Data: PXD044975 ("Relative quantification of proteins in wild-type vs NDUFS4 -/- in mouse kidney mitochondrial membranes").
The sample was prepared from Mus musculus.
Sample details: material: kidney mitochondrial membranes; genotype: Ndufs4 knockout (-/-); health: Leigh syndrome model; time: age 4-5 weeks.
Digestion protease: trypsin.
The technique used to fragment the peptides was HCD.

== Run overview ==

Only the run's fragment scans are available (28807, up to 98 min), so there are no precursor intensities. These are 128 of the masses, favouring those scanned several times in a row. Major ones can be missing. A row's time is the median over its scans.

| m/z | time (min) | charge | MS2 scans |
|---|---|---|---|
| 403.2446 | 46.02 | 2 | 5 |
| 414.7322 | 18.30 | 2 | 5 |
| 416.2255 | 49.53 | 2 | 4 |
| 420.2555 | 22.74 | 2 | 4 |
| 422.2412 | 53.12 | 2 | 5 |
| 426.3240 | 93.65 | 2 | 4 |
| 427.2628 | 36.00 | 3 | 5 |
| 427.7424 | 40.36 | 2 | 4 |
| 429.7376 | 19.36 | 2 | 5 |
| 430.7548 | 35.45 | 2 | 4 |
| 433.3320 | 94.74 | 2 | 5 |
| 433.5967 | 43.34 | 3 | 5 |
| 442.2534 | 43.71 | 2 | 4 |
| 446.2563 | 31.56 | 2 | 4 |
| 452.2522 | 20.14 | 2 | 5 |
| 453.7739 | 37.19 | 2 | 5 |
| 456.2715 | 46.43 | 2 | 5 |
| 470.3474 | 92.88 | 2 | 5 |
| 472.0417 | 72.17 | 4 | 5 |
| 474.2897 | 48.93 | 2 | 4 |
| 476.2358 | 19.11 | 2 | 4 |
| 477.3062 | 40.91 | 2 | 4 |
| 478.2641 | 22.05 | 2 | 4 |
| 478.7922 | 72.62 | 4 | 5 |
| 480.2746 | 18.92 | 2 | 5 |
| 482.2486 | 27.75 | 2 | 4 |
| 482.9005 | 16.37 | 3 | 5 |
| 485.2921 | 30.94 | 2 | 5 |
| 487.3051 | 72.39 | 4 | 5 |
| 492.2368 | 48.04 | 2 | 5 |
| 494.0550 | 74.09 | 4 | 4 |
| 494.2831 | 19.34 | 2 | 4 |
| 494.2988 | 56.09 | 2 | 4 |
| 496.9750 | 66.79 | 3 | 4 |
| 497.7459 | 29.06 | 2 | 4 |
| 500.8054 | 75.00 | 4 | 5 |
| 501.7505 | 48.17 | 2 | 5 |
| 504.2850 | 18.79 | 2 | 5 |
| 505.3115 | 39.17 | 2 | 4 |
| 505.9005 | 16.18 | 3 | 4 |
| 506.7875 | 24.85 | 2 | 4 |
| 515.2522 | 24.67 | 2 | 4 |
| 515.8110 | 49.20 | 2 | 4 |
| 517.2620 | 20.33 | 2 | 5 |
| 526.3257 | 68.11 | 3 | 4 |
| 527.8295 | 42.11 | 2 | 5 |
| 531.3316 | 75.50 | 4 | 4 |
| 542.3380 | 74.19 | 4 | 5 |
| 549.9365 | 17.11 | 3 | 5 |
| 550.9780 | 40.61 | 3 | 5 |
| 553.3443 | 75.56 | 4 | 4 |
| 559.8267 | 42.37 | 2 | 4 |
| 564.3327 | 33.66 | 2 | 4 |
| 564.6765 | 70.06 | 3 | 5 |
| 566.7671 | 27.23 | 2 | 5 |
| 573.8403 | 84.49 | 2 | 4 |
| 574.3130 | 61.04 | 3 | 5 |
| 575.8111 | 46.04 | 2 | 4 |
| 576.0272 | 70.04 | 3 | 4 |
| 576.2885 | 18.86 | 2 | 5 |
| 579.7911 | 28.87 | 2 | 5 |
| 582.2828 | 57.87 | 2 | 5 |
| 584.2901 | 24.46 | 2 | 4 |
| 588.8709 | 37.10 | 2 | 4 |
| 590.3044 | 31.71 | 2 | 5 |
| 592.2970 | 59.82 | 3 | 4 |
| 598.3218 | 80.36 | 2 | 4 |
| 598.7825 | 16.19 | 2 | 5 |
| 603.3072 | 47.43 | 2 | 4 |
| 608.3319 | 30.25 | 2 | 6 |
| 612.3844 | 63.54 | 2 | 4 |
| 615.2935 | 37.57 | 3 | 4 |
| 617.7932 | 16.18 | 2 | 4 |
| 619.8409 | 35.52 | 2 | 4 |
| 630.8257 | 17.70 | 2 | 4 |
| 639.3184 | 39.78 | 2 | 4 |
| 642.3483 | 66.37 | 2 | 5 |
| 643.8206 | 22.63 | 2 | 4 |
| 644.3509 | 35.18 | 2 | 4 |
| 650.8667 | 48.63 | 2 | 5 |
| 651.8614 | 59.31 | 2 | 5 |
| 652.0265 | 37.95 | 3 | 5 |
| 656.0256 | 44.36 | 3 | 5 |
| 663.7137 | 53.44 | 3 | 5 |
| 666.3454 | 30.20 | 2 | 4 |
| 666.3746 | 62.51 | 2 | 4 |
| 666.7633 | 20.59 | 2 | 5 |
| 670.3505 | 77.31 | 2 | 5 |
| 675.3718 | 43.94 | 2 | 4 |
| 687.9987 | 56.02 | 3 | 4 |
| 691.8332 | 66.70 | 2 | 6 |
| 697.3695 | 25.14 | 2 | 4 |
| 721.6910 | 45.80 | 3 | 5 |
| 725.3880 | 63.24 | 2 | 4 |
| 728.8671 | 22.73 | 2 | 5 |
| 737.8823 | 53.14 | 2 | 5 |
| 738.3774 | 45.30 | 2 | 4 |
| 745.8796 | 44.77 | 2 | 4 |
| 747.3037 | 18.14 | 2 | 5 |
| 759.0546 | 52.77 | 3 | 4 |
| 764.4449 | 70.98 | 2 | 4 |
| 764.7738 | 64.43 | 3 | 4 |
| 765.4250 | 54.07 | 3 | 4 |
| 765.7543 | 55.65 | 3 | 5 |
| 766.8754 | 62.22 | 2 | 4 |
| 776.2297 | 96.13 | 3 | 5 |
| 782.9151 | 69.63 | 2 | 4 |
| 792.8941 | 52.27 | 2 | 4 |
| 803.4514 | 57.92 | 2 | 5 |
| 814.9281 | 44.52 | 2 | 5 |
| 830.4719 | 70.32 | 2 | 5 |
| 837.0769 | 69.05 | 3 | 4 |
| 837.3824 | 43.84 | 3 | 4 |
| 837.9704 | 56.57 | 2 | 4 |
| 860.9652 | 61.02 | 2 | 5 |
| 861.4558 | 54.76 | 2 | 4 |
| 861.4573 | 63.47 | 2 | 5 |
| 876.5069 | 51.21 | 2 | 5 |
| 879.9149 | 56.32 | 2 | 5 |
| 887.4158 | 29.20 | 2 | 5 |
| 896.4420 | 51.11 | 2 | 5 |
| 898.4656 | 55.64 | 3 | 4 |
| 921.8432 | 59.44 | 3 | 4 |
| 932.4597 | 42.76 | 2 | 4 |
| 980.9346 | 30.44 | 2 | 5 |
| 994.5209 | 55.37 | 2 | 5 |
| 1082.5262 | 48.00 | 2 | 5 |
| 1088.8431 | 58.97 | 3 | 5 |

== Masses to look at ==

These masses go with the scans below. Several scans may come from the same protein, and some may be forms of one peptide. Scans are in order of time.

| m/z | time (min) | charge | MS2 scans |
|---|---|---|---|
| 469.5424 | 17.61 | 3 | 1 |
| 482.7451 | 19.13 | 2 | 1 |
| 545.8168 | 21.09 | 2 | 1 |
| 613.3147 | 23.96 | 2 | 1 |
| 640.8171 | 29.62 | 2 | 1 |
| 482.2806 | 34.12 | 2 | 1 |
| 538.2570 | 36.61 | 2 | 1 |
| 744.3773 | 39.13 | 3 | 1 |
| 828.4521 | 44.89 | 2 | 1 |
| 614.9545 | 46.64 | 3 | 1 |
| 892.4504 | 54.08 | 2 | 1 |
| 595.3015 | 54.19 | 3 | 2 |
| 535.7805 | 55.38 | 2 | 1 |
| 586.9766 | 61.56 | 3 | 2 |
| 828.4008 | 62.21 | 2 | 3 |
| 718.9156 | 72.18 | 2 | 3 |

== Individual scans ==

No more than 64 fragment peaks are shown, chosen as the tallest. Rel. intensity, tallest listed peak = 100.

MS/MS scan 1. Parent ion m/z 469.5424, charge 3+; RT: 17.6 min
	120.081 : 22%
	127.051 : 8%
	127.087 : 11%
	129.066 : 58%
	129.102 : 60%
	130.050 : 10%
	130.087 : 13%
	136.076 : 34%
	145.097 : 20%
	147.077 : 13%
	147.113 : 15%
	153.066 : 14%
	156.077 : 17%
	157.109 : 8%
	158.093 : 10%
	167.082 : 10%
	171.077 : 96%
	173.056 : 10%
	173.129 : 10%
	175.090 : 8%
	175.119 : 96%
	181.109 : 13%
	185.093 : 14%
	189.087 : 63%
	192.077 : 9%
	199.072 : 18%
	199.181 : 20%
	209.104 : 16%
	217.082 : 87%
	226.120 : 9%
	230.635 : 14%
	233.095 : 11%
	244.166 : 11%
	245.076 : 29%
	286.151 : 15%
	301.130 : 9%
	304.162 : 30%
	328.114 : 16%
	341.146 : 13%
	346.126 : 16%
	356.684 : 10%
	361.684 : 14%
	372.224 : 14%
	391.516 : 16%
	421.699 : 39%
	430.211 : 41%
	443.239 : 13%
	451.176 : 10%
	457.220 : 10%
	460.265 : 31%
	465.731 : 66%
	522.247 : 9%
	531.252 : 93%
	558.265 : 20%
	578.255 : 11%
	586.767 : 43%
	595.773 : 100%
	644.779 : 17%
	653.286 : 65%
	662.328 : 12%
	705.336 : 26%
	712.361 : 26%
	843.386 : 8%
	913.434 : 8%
Interpreted peaks: 175.119 = y1 +R, 304.162 = y2 +E, 460.265 = y3 +R, 230.635 = y3++, 361.684 = y5++ +FD, 430.211 = y6++ +H, 465.731 = y7++ +A, 531.252 = y8++ +M, 595.773 = y9++ +E, 653.286 = y10++ +D, 217.082 = b2 +TD, 346.126 = b3 +E, 157.109 = y1-H2O, 158.093 = y1-NH3, 286.151 = y2-H2O, 443.239 = y3-NH3, 558.265 = y4-NH3, 705.336 = y5-NH3, 421.699 = y6-NH3++, 913.434 = y7-NH3, 457.220 = y7-NH3++, 522.247 = y8-H2O++, 586.767 = y9-H2O++, 644.779 = y10-NH3++, 199.072 = b2-H2O, 328.114 = b3-H2O, 189.087 = a2, 181.109 = internal AH-CO, 209.104 = internal AH, 245.076 = internal DE, 120.081 = immonium F
Best match: TDEMAHFDRER [99%]
From: Catalase (Cat, P24270)

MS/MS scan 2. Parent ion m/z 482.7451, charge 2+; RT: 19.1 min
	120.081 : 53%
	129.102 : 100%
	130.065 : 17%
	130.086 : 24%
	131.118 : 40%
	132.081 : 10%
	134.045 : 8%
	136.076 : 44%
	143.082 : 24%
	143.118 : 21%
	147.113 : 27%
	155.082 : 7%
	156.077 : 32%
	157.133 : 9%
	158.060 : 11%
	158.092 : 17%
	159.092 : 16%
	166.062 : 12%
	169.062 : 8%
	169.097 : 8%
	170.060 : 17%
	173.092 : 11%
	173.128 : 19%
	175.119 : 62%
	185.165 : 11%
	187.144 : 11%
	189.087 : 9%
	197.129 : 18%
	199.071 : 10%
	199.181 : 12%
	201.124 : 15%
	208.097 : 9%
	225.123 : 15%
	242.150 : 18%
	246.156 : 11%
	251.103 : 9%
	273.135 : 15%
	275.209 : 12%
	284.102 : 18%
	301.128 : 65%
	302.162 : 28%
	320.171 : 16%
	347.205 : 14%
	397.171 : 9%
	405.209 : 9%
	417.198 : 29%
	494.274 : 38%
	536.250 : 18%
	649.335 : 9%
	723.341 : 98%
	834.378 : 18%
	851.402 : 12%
Interpreted peaks: 175.119 = y1 +R, 246.156 = y2 +A, 347.205 = y3 +T, 494.274 = y4 +F, 723.341 = y7 +GGD, 851.402 = y8 +Q, 242.150 = b2 +IQ, 158.092 = y1-NH3, 834.378 = y8-NH3, 417.198 = y8-H2O++, 225.123 = b2-NH3, 120.081 = immonium F
Best match: IQGGDFTAR [99%]
From: Peptidyl-prolyl cis-trans isomerase C (Ppic, P30412)

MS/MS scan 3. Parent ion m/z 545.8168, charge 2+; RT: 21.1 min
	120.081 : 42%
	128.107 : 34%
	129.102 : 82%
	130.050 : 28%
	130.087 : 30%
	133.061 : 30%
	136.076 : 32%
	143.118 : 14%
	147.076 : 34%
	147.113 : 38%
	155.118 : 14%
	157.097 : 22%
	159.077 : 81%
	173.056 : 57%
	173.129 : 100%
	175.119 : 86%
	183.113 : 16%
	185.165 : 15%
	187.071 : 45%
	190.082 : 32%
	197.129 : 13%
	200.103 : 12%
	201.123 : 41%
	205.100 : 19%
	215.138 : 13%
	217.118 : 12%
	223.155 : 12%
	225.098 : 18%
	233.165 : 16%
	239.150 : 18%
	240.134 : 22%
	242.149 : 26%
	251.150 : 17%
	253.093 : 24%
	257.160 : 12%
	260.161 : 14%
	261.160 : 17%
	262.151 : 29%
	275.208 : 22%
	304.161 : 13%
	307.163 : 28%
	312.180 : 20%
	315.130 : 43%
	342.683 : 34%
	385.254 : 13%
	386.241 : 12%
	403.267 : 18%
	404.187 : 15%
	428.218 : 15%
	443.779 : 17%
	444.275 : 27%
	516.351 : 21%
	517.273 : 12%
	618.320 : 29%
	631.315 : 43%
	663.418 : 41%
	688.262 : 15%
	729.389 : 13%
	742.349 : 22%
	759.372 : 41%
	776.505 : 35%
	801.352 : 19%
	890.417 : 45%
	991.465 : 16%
Interpreted peaks: 147.113 = y1 +K, 275.208 = y2 +K, 403.267 = y3 +Q, 516.351 = y4 +I, 663.418 = y5 +F, 776.505 = y6 +L, 187.071 = b2 +DA, 315.130 = b3 +Q, 428.218 = b4 +L, 129.102 = y1-H2O, 130.087 = y1-NH3, 385.254 = y3-H2O, 386.241 = y3-NH3, 444.275 = y7-NH3++, 159.077 = a2, 120.081 = immonium F
Best match: DAQLFIQKK [99%]
From: Catalase (Cat, P24270)
Apparently also in the isolation window: VTMQNLNDR (2+, m/z 545.77): 175.119 = y1, 201.123 = b2, 404.187 = y3, 517.273 = y4, 631.315 = y5, 759.372 = y6, 890.417 = y7, 991.465 = y8

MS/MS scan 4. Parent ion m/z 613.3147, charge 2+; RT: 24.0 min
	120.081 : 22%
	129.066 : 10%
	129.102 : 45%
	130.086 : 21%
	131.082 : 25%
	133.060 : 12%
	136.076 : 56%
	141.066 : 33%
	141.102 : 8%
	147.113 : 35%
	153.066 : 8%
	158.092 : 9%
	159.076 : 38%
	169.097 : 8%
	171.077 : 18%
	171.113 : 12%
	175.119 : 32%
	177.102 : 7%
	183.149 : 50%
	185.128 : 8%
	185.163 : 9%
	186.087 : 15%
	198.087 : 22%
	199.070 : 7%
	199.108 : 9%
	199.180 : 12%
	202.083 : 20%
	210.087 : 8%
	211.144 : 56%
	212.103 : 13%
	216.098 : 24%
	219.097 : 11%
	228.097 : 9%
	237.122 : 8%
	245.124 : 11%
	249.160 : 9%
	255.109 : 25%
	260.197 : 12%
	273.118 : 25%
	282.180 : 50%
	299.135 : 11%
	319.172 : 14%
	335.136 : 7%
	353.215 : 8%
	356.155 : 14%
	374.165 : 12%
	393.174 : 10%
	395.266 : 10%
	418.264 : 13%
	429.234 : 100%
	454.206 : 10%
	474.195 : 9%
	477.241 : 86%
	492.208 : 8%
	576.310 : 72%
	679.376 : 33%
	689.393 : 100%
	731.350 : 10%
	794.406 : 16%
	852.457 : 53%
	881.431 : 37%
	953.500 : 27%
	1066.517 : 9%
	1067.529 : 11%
Interpreted peaks: 175.119 = y1 +R, 319.172 = y3 +GS, 477.241 = y5 +GT, 576.310 = y6 +V, 689.393 = y7 +L, 852.457 = y8 +Y, 953.500 = y9 +T, 1067.529 = y10 +N, 159.076 = b2 +GT, 273.118 = b3 +N, 374.165 = b4 +T, 158.092 = y1-NH3, 141.066 = b2-H2O, 255.109 = b3-H2O, 356.155 = b4-H2O, 131.082 = a2, 245.124 = a3, 198.087 = internal TN-H2O, 216.098 = internal TN, 136.076 = immonium Y
Best match: GTNTYLVGTGSR [99%]
From: Endoribonuclease LACTB2 (Lactb2, Q99KR3)

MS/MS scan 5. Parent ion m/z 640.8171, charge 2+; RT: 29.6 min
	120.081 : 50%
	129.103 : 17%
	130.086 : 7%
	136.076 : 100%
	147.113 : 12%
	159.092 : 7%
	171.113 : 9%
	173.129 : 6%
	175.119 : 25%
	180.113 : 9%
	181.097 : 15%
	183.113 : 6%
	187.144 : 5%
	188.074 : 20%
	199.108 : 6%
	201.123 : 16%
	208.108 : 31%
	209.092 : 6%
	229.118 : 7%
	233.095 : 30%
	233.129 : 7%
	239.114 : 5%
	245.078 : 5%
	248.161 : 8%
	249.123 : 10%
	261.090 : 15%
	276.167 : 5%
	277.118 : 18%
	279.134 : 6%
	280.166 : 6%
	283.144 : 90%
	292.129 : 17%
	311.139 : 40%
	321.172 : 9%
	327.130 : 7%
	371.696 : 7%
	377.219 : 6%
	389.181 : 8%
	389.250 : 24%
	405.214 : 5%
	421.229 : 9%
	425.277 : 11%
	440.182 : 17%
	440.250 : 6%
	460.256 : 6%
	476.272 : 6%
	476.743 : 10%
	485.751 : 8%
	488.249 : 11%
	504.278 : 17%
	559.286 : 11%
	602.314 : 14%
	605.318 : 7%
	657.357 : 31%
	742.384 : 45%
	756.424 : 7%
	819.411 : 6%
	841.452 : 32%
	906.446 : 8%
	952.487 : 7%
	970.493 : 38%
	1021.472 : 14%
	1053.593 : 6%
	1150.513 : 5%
Interpreted peaks: 175.119 = y1 +R, 276.167 = y2 +T, 389.250 = y3 +I, 504.278 = y4 +D, 321.172 = y5++ +H, 742.384 = y6 +T, 371.696 = y6++, 841.452 = y7 +V, 421.229 = y7++, 970.493 = y8 +E, 485.751 = y8++, 559.286 = y9++ +F, 311.139 = b2 +YF, 440.182 = b3 +E, 389.181 = b6++ +VTH, 952.487 = y8-H2O, 476.743 = y8-H2O++, 283.144 = a2, 173.129 = internal VT-CO, 183.113 = internal VT-H2O, 201.123 = internal VT, 229.118 = internal EV, 239.114 = internal TH, 249.123 = internal FE-CO, 277.118 = internal FE, 120.081 = immonium F, 136.076 = immonium Y
Best match: YFEVTHDITR [99%]
From: Catalase (Cat, P24270)

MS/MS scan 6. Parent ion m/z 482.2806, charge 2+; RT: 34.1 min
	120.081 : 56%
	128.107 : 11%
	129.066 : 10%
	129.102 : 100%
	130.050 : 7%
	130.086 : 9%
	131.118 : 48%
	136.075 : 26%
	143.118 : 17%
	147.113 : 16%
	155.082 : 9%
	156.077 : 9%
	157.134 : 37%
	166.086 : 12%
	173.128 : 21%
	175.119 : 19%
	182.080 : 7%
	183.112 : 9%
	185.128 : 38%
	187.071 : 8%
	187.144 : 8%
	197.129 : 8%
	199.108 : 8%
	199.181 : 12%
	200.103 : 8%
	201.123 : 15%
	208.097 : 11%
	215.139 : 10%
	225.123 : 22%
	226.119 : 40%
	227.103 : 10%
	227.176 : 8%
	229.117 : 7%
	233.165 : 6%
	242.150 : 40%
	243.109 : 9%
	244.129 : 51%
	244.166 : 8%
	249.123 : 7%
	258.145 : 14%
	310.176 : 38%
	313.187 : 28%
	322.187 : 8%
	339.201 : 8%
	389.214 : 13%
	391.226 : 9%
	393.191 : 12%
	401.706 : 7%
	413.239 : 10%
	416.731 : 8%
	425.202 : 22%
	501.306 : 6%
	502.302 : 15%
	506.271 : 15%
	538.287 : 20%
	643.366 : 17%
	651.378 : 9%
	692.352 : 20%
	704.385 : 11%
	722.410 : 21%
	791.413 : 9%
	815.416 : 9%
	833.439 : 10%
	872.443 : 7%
Interpreted peaks: 182.080 = y1 +Y, 310.176 = y2 +K, 425.202 = y3 +D, 538.287 = y4 +L, 722.410 = y6 +AL, 242.150 = b2 +IQ, 313.187 = b3 +A, 833.439 = y7-NH3, 416.731 = y7-H2O++, 225.123 = b2-NH3, 413.239 = internal ALLD, 136.075 = immonium Y
Best match: IQALLDKY [99%]
From: Catalase (Cat, P24270)

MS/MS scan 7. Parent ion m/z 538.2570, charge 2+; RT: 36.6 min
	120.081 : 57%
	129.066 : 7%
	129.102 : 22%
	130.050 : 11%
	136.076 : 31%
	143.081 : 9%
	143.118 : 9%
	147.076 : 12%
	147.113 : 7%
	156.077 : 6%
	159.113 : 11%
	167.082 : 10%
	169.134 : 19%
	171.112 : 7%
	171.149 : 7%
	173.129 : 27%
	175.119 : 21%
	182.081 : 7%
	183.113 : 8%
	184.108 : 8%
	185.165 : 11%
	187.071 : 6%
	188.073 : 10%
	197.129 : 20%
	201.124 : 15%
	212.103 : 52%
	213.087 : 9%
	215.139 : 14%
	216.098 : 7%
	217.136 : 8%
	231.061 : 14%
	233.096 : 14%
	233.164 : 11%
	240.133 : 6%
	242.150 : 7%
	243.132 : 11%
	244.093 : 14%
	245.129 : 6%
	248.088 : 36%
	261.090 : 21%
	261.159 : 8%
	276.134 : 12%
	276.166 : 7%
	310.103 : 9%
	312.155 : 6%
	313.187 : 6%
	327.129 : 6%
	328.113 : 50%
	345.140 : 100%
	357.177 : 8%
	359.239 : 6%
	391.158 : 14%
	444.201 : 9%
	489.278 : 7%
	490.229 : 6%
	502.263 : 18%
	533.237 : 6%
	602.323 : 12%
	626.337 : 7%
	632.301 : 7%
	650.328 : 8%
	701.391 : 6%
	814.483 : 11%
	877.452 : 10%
Interpreted peaks: 248.088 = y2 +ND, 345.140 = y3 +P, 143.081 = b2 +AA, 242.150 = b3 +V, 357.177 = b4 +D, 632.301 = b7 +AGF, 231.061 = y2-NH3, 327.129 = y3-H2O, 328.113 = y3-NH3, 244.093 = internal DAG, 276.134 = internal AGF, 391.158 = internal DAGF, 120.081 = immonium F
Best match: AAVDAGFVPND [99%]
From: Electron transfer flavoprotein subunit alpha, mitochondrial (Etfa, Q99LC5)

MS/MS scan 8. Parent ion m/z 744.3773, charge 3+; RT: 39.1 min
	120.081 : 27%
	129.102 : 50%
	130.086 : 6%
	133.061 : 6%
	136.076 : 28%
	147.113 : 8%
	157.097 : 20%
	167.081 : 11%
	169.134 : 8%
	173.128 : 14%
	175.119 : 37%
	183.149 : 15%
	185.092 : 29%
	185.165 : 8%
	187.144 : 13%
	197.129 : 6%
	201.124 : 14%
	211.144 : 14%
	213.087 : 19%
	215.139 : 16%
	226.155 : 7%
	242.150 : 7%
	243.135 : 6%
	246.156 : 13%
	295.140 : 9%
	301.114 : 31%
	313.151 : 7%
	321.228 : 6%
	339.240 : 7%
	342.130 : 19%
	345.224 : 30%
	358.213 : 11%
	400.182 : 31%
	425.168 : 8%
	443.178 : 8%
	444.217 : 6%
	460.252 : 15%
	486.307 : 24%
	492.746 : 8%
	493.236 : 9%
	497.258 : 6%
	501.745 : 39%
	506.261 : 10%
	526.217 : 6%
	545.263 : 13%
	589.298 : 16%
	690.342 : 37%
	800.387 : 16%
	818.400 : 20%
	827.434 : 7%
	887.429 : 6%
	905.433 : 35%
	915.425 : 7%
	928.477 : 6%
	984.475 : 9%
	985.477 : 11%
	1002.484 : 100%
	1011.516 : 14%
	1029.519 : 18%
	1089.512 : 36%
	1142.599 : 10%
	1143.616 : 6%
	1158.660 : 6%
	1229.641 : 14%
Interpreted peaks: 175.119 = y1 +R, 246.156 = y2 +A, 345.224 = y3 +V, 460.252 = y4 +D, 589.298 = y5 +E, 690.342 = y6 +T, 818.400 = y7 +Q, 905.433 = y8 +S, 1002.484 = y9 +P, 501.745 = y9++, 1089.512 = y10 +S, 545.263 = y10++, 226.155 = b2 +KP, 339.240 = b3 +L, 486.307 = b4 +F, 827.434 = b7 +PDE, 928.477 = b8 +T, 1029.519 = b9 +T, 1142.599 = b10 +L, 1229.641 = b11 +S, 800.387 = y7-H2O, 887.429 = y8-H2O, 444.217 = y8-H2O++, 984.475 = y9-H2O, 492.746 = y9-H2O++, 493.236 = y9-NH3++, 321.228 = b3-H2O, 1011.516 = b9-H2O, 506.261 = b9-H2O++, 157.097 = internal SP-CO, 167.081 = internal SP-H2O, 173.128 = internal LS-CO, 183.149 = internal PL-CO, 185.092 = internal SP, 187.144 = internal TL-CO, 197.129 = internal TL-H2O, 201.124 = internal LS, 211.144 = internal PL, 213.087 = internal PD, 215.139 = internal TL, 295.140 = internal PSQ-H2O, 313.151 = internal PSQ, 342.130 = internal PDE, 358.213 = internal PLF, 400.182 = internal SPSQ, 443.178 = internal PDET, 120.081 = immonium F, 985.477 = y9-H2O 13C
Best match: KPLFPDETTLSPSQTEDVAR [99%]
From: Sushi domain-containing protein 2 (Susd2, Q9DBX3)

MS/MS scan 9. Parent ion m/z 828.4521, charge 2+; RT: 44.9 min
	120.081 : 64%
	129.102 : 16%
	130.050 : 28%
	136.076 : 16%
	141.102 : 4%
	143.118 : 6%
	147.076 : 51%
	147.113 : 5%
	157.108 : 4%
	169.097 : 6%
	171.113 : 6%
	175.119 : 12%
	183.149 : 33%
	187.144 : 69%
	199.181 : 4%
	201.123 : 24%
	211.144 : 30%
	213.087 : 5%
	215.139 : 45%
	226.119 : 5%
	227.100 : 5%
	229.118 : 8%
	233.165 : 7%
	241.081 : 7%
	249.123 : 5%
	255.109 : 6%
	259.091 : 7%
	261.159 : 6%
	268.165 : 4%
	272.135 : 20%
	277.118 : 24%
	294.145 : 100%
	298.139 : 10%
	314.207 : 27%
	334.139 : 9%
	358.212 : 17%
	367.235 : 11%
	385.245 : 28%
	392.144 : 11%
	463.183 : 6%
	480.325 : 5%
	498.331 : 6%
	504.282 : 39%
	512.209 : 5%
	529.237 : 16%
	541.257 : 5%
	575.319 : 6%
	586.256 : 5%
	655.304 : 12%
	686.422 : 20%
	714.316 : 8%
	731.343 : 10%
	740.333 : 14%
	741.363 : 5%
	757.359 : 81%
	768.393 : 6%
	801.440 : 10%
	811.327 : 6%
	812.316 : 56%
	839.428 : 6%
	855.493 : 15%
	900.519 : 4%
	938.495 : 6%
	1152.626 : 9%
Interpreted peaks: 147.076 = y1 +Q, 294.145 = y2 +F, 504.282 = y4 +PI, 575.319 = y5 +A, 215.139 = b2 +TI, 314.207 = b3 +V, 385.245 = b4 +A, 498.331 = b5 +I, 855.493 = b8 +NKD, 1152.626 = b11 +PEA, 130.050 = y1-NH3, 277.118 = y2-NH3, 367.235 = b4-H2O, 187.144 = a2, 141.102 = internal AP-CO, 143.118 = internal VA-CO, 169.097 = internal AP, 171.113 = internal VA, 183.149 = internal PI-CO, 211.144 = internal PI, 213.087 = internal DP, 227.100 = internal PE, 233.165 = internal IF-CO, 261.159 = internal IF, 298.139 = internal PEA, 358.212 = internal PIF, 120.081 = immonium F
Best match: TIVAINKDPEAPIFQ [99%]
From: Electron transfer flavoprotein subunit alpha, mitochondrial (Etfa, Q99LC5)

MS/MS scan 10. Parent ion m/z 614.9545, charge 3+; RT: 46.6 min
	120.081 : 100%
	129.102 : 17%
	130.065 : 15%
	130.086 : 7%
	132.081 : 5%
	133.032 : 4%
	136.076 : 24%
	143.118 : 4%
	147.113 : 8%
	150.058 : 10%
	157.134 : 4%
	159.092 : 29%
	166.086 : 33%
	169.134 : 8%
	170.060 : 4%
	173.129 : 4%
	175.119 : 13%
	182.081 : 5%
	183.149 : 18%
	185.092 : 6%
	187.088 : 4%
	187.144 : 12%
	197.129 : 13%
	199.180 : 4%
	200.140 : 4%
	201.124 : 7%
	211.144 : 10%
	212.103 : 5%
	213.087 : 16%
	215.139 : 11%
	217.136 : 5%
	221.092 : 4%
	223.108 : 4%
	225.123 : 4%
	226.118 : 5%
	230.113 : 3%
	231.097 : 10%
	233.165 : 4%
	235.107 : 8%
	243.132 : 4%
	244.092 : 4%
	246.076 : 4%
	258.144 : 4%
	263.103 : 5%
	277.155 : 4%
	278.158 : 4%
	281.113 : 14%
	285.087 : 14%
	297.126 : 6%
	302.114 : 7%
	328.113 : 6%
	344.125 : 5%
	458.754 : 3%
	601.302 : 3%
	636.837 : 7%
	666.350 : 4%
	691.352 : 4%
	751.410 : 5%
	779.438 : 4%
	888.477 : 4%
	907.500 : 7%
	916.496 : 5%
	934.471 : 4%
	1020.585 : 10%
Interpreted peaks: 166.086 = y1 +F, 281.113 = y2 +D, 212.103 = b2 +NP, 691.352 = b6, 934.471 = b8 +KD, 263.103 = y2-H2O, 328.113 = internal DPD, 344.125 = internal PDM, 120.081 = immonium F, 159.092 = immonium W
Best match: NPQTHLKDPDMVWDF [75%]
From: Catalase (Cat, P24270), if the peptide is right

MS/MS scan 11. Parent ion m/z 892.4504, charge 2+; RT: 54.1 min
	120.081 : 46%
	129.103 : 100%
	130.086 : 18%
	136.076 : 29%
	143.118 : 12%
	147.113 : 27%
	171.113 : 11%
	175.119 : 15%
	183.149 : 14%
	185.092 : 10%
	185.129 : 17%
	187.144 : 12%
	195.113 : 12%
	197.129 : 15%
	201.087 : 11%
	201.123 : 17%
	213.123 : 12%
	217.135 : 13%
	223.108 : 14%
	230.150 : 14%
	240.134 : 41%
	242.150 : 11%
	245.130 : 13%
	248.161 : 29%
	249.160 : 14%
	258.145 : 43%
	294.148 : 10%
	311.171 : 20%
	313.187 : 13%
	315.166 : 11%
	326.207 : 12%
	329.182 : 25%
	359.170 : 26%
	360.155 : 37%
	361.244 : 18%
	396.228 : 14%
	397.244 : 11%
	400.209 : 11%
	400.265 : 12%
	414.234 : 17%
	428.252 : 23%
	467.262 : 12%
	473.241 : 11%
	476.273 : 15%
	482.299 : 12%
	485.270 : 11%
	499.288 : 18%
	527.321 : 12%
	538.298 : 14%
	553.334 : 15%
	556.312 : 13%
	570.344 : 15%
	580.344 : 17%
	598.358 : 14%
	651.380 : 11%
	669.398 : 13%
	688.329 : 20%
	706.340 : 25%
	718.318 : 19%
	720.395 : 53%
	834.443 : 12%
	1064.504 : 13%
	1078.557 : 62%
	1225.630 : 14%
Interpreted peaks: 147.113 = y1 +K, 248.161 = y2 +T, 361.244 = y3 +L, 476.273 = y4 +D, 720.395 = y6 +PF, 834.443 = y7 +N, 1078.557 = y9 +PF, 1225.630 = y10 +F, 258.145 = b2 +KE, 329.182 = b3 +A, 706.340 = b6 +ETF, 1064.504 = b9 +PFN, 129.103 = y1-H2O, 130.086 = y1-NH3, 240.134 = b2-H2O, 311.171 = b3-H2O, 688.329 = b6-H2O, 230.150 = a2, 359.170 = internal PFN, 360.155 = internal PFD, 473.241 = internal PFDL, 718.318 = internal PFNPFD, 120.081 = immonium F
Best match: KEAETFPFNPFDLTK [98%]
From: Catalase (Cat, P24270)

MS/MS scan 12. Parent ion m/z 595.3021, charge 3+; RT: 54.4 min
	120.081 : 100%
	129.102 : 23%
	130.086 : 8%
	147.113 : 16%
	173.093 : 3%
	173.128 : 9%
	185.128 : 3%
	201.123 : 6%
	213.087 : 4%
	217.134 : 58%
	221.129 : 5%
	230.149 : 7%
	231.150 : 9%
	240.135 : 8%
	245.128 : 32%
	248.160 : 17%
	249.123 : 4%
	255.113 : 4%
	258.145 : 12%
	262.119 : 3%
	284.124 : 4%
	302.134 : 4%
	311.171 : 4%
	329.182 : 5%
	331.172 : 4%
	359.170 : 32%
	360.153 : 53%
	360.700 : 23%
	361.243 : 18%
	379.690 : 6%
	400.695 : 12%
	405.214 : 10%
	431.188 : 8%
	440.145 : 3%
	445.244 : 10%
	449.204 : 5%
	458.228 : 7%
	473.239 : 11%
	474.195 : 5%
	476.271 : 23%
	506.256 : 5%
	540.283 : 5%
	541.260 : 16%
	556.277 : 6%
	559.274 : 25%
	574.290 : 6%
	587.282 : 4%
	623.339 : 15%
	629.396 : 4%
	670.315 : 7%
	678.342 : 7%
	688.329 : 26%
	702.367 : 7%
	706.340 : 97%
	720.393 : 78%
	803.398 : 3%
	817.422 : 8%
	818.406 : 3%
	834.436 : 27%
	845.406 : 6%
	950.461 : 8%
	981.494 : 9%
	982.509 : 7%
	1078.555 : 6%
Same neutral mass as scan 11, in a different charge state and at about the same time. The peaks in common include scan 11's b6, y1, y2, y3, y4, y6, y7 and y9.
Interpreted peaks: 147.113 = y1 +K, 248.160 = y2 +T, 361.243 = y3 +L, 476.271 = y4 +D, 623.339 = y5 +F, 720.393 = y6 +P, 360.700 = y6++, 834.436 = y7 +N, 1078.555 = y9 +PF, 258.145 = b2 +KE, 329.182 = b3 +A, 458.228 = b4 +E, 559.274 = b5 +T, 706.340 = b6 +F, 803.398 = b7 +P, 950.461 = b8 +F, 129.102 = y1-H2O, 130.086 = y1-NH3, 240.135 = b2-H2O, 311.171 = b3-H2O, 541.260 = b5-H2O, 688.329 = b6-H2O, 230.149 = a2, 678.342 = a6, 217.134 = internal FP-CO, 221.129 = internal TF-CO, 245.128 = internal FP, 249.123 = internal TF, 262.119 = internal FN, 284.124 = internal AET-H2O, 302.134 = internal AET, 359.170 = internal PFN, 360.153 = internal PFD, 449.204 = internal AETF, 473.239 = internal PFDL, 474.195 = internal NPFD, 574.290 = internal PFDLT, 120.081 = immonium F
Best match: KEAETFPFNPFDLTK [99%]
From: Catalase (Cat, P24270)

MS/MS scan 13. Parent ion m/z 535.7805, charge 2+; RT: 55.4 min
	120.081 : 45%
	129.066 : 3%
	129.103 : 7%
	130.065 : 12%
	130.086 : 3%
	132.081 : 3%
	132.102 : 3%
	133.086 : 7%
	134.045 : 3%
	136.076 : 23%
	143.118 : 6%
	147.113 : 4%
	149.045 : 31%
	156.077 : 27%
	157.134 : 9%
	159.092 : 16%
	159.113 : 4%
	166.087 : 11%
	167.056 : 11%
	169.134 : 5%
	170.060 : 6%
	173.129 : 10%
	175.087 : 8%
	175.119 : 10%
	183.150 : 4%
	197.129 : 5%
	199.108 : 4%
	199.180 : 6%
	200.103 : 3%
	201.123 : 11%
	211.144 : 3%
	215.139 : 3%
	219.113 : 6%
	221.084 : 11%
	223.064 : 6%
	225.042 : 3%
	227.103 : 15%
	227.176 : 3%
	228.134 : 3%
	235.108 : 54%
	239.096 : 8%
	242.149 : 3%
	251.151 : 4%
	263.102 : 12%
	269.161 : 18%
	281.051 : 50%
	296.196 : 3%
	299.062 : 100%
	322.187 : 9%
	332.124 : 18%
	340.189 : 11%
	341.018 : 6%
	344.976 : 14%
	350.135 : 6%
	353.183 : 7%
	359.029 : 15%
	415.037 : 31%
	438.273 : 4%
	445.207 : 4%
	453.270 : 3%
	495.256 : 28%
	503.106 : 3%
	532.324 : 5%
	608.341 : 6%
Interpreted peaks: 156.077 = y1 +H, 269.161 = y2 +L, 495.256 = y4 +PE, 608.341 = y5 +L, 263.102 = b2 +DF, 350.135 = b3 +S, 251.151 = y2-H2O, 332.124 = b3-H2O, 445.207 = b4-H2O, 235.108 = a2, 340.189 = internal LPE, 453.270 = internal LLPE, 120.081 = immonium F
Best match: DFSLLPELH [99%]
From: Peroxisomal acyl-coenzyme A oxidase 2 (Acox2, Q9QXD1)

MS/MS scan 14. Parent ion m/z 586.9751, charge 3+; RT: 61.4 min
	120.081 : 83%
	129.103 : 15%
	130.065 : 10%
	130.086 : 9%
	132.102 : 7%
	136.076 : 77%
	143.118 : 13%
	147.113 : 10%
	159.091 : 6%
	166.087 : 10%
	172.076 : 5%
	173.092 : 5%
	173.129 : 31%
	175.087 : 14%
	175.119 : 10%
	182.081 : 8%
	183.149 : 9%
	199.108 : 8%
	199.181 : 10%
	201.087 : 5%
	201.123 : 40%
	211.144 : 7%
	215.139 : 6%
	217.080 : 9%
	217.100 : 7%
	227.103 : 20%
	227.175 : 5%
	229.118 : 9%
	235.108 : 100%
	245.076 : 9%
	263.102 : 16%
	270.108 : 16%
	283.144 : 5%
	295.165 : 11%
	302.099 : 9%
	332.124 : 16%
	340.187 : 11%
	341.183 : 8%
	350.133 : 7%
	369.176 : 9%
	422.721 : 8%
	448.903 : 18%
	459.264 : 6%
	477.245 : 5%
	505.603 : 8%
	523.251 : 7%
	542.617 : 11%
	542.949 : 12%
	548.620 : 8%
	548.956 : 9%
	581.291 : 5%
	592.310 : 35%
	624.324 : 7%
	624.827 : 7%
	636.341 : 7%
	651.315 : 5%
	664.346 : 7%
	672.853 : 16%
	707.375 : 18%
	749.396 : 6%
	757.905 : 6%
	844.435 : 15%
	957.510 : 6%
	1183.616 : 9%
Relative to scan 13, the neutral mass is about 688.36 Da heavier. The peaks in common include scan 13's b2 and b3. Shifted by that mass: that scan's y1 to 844.435 (y8 here), y2 to 957.510 (y9 here), y4 to 1183.616 (y11 here).
Interpreted peaks: 147.113 = y1 +K, 523.251 = y5, 636.341 = y6 +L, 707.375 = y7 +A, 844.435 = y8 +H, 422.721 = y8++, 957.510 = y9 +L, 1183.616 = y11 +PE, 592.310 = y11++, 263.102 = b2 +DF, 350.133 = b3 +S, 129.103 = y1-H2O, 130.086 = y1-NH3, 332.124 = b3-H2O, 235.108 = a2, 581.291 = p-NH3+++, 340.187 = internal LPE, 477.245 = internal PELH, 120.081 = immonium F
Best match: DFSLLPELHALSTGMK [99%]
From: Peroxisomal acyl-coenzyme A oxidase 2 (Acox2, Q9QXD1)

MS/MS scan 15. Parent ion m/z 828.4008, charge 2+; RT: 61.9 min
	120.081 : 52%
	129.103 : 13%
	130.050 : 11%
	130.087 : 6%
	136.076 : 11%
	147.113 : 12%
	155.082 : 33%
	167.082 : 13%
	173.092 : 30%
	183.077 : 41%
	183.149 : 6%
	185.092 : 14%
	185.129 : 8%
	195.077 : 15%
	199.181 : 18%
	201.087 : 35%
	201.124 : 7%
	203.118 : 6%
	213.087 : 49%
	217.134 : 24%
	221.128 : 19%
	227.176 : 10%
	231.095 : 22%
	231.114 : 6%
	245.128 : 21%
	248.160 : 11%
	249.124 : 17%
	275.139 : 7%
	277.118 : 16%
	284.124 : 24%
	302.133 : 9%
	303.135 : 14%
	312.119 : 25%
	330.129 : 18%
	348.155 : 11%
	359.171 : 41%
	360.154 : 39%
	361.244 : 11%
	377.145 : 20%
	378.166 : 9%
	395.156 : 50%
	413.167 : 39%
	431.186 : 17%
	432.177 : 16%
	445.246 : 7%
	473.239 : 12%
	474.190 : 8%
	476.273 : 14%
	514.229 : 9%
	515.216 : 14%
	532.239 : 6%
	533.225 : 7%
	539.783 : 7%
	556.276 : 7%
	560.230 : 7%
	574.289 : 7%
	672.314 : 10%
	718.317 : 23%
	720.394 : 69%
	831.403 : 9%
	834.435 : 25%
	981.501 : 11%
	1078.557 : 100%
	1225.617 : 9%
Compared with scan 12, this peptide measures about 128.10 Da lighter. Shared peaks include that scan's y1, y2, y3, y4, y6, y7 and y9. Shifted by that mass: scan 12's b3 to 201.087 (b2 here), b4 to 330.129 (b3 here).
Interpreted peaks: 147.113 = y1 +K, 248.160 = y2 +T, 361.244 = y3 +L, 476.273 = y4 +D, 720.394 = y6 +PF, 834.435 = y7 +N, 981.501 = y8 +F, 1078.557 = y9 +P, 539.783 = y9++, 1225.617 = y10 +F, 201.087 = b2 +EA, 330.129 = b3 +E, 129.103 = y1-H2O, 130.087 = y1-NH3, 183.077 = b2-H2O, 312.119 = b3-H2O, 413.167 = b4-H2O, 560.230 = b5-H2O, 173.092 = a2, 302.133 = a3, 217.134 = internal FP-CO, 221.128 = internal TF-CO, 231.114 = internal TF-H2O, 245.128 = internal FP, 249.124 = internal TF, 359.171 = internal PFN, 360.154 = internal PFD, 378.166 = internal ETF, 473.239 = internal PFDL, 574.289 = internal PFDLT, 718.317 = internal PFNPFD, 120.081 = immonium F
Best match: EAETFPFNPFDLTK [99%]
From: Catalase (Cat, P24270)

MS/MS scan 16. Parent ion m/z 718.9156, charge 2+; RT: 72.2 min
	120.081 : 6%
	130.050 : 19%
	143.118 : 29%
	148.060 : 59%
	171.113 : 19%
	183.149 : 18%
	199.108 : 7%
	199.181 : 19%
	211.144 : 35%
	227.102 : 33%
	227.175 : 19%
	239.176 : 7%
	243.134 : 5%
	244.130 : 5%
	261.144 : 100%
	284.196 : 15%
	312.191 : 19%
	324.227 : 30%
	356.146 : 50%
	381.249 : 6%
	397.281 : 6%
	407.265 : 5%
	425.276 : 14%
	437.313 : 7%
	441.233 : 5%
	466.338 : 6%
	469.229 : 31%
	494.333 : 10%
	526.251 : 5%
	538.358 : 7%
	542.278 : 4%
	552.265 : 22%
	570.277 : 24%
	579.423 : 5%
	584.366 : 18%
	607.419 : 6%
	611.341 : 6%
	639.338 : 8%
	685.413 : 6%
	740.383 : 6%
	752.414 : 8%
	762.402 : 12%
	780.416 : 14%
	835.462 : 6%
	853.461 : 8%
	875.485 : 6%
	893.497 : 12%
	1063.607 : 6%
Interpreted peaks: 148.060 = y1 +E, 261.144 = y2 +L, 584.366 = y5 +PLI, 685.413 = y6 +T, 171.113 = b2 +GL, 284.196 = b3 +L, 381.249 = b4 +P, 639.338 = b6 +EE, 752.414 = b7 +L, 853.461 = b8 +T, 1063.607 = b10 +PL, 130.050 = y1-H2O, 243.134 = y2-H2O, 835.462 = b8-H2O, 143.118 = a2, 611.341 = a6, 183.149 = internal LP-CO, 199.108 = internal TP, 199.181 = internal LL-CO, 211.144 = internal LP, 227.102 = internal PE, 227.175 = internal LL, 312.191 = internal LTP, 324.227 = internal LLP, 356.146 = internal PEE, 425.276 = internal LTPL, 437.313 = internal PLIL, 441.233 = internal ELTP, 469.229 = internal LPEE, 570.277 = internal PEELT
Best match: GLLPEELTPLILE [99%]
From: Electron transfer flavoprotein subunit alpha, mitochondrial (Etfa, Q99LC5)

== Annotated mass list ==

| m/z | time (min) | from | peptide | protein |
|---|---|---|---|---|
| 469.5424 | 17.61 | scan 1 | TDEMAHFDRER | Cat |
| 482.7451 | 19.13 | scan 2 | IQGGDFTAR | Ppic |
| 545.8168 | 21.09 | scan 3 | DAQLFIQKK | Cat |
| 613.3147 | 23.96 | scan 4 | GTNTYLVGTGSR | Lactb2 |
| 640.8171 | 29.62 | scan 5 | YFEVTHDITR | Cat |
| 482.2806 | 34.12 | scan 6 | IQALLDKY | Cat |
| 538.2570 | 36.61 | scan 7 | AAVDAGFVPND | Etfa |
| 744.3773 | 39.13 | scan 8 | KPLFPDETTLSPSQTEDVAR | Susd2 |
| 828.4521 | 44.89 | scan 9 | TIVAINKDPEAPIFQ | Etfa |
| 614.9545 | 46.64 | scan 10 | NPQTHLKDPDMVWDF (uncertain) | Cat, if the peptide is right |
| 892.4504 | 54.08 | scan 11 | KEAETFPFNPFDLTK | Cat |
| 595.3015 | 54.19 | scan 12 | KEAETFPFNPFDLTK | Cat |
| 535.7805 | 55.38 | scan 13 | DFSLLPELH | Acox2 |
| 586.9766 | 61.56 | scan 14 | DFSLLPELHALSTGMK | Acox2 |
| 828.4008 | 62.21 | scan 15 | EAETFPFNPFDLTK | Cat |
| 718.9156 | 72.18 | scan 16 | GLLPEELTPLILE | Etfa |

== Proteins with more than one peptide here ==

- Scans 1, 3, 5, 6, 11, 12 and 15: 6 peptides of Catalase (Cat, P24270). These scans cover residues 58-68, 84-93, 287-301, 469-477 and 493-500 of its 527 residues. Scan 10 may belong here too.
- Scans 7, 9 and 16: 3 peptides of Electron transfer flavoprotein subunit alpha, mitochondrial (Etfa, Q99LC5). These scans cover residues 86-98, 250-260 and 295-309 of its 333 residues.
- Scans 13 and 14: 2 peptides of Peroxisomal acyl-coenzyme A oxidase 2 (Acox2, Q9QXD1). These scans cover residues 379-394 of its 681 residues.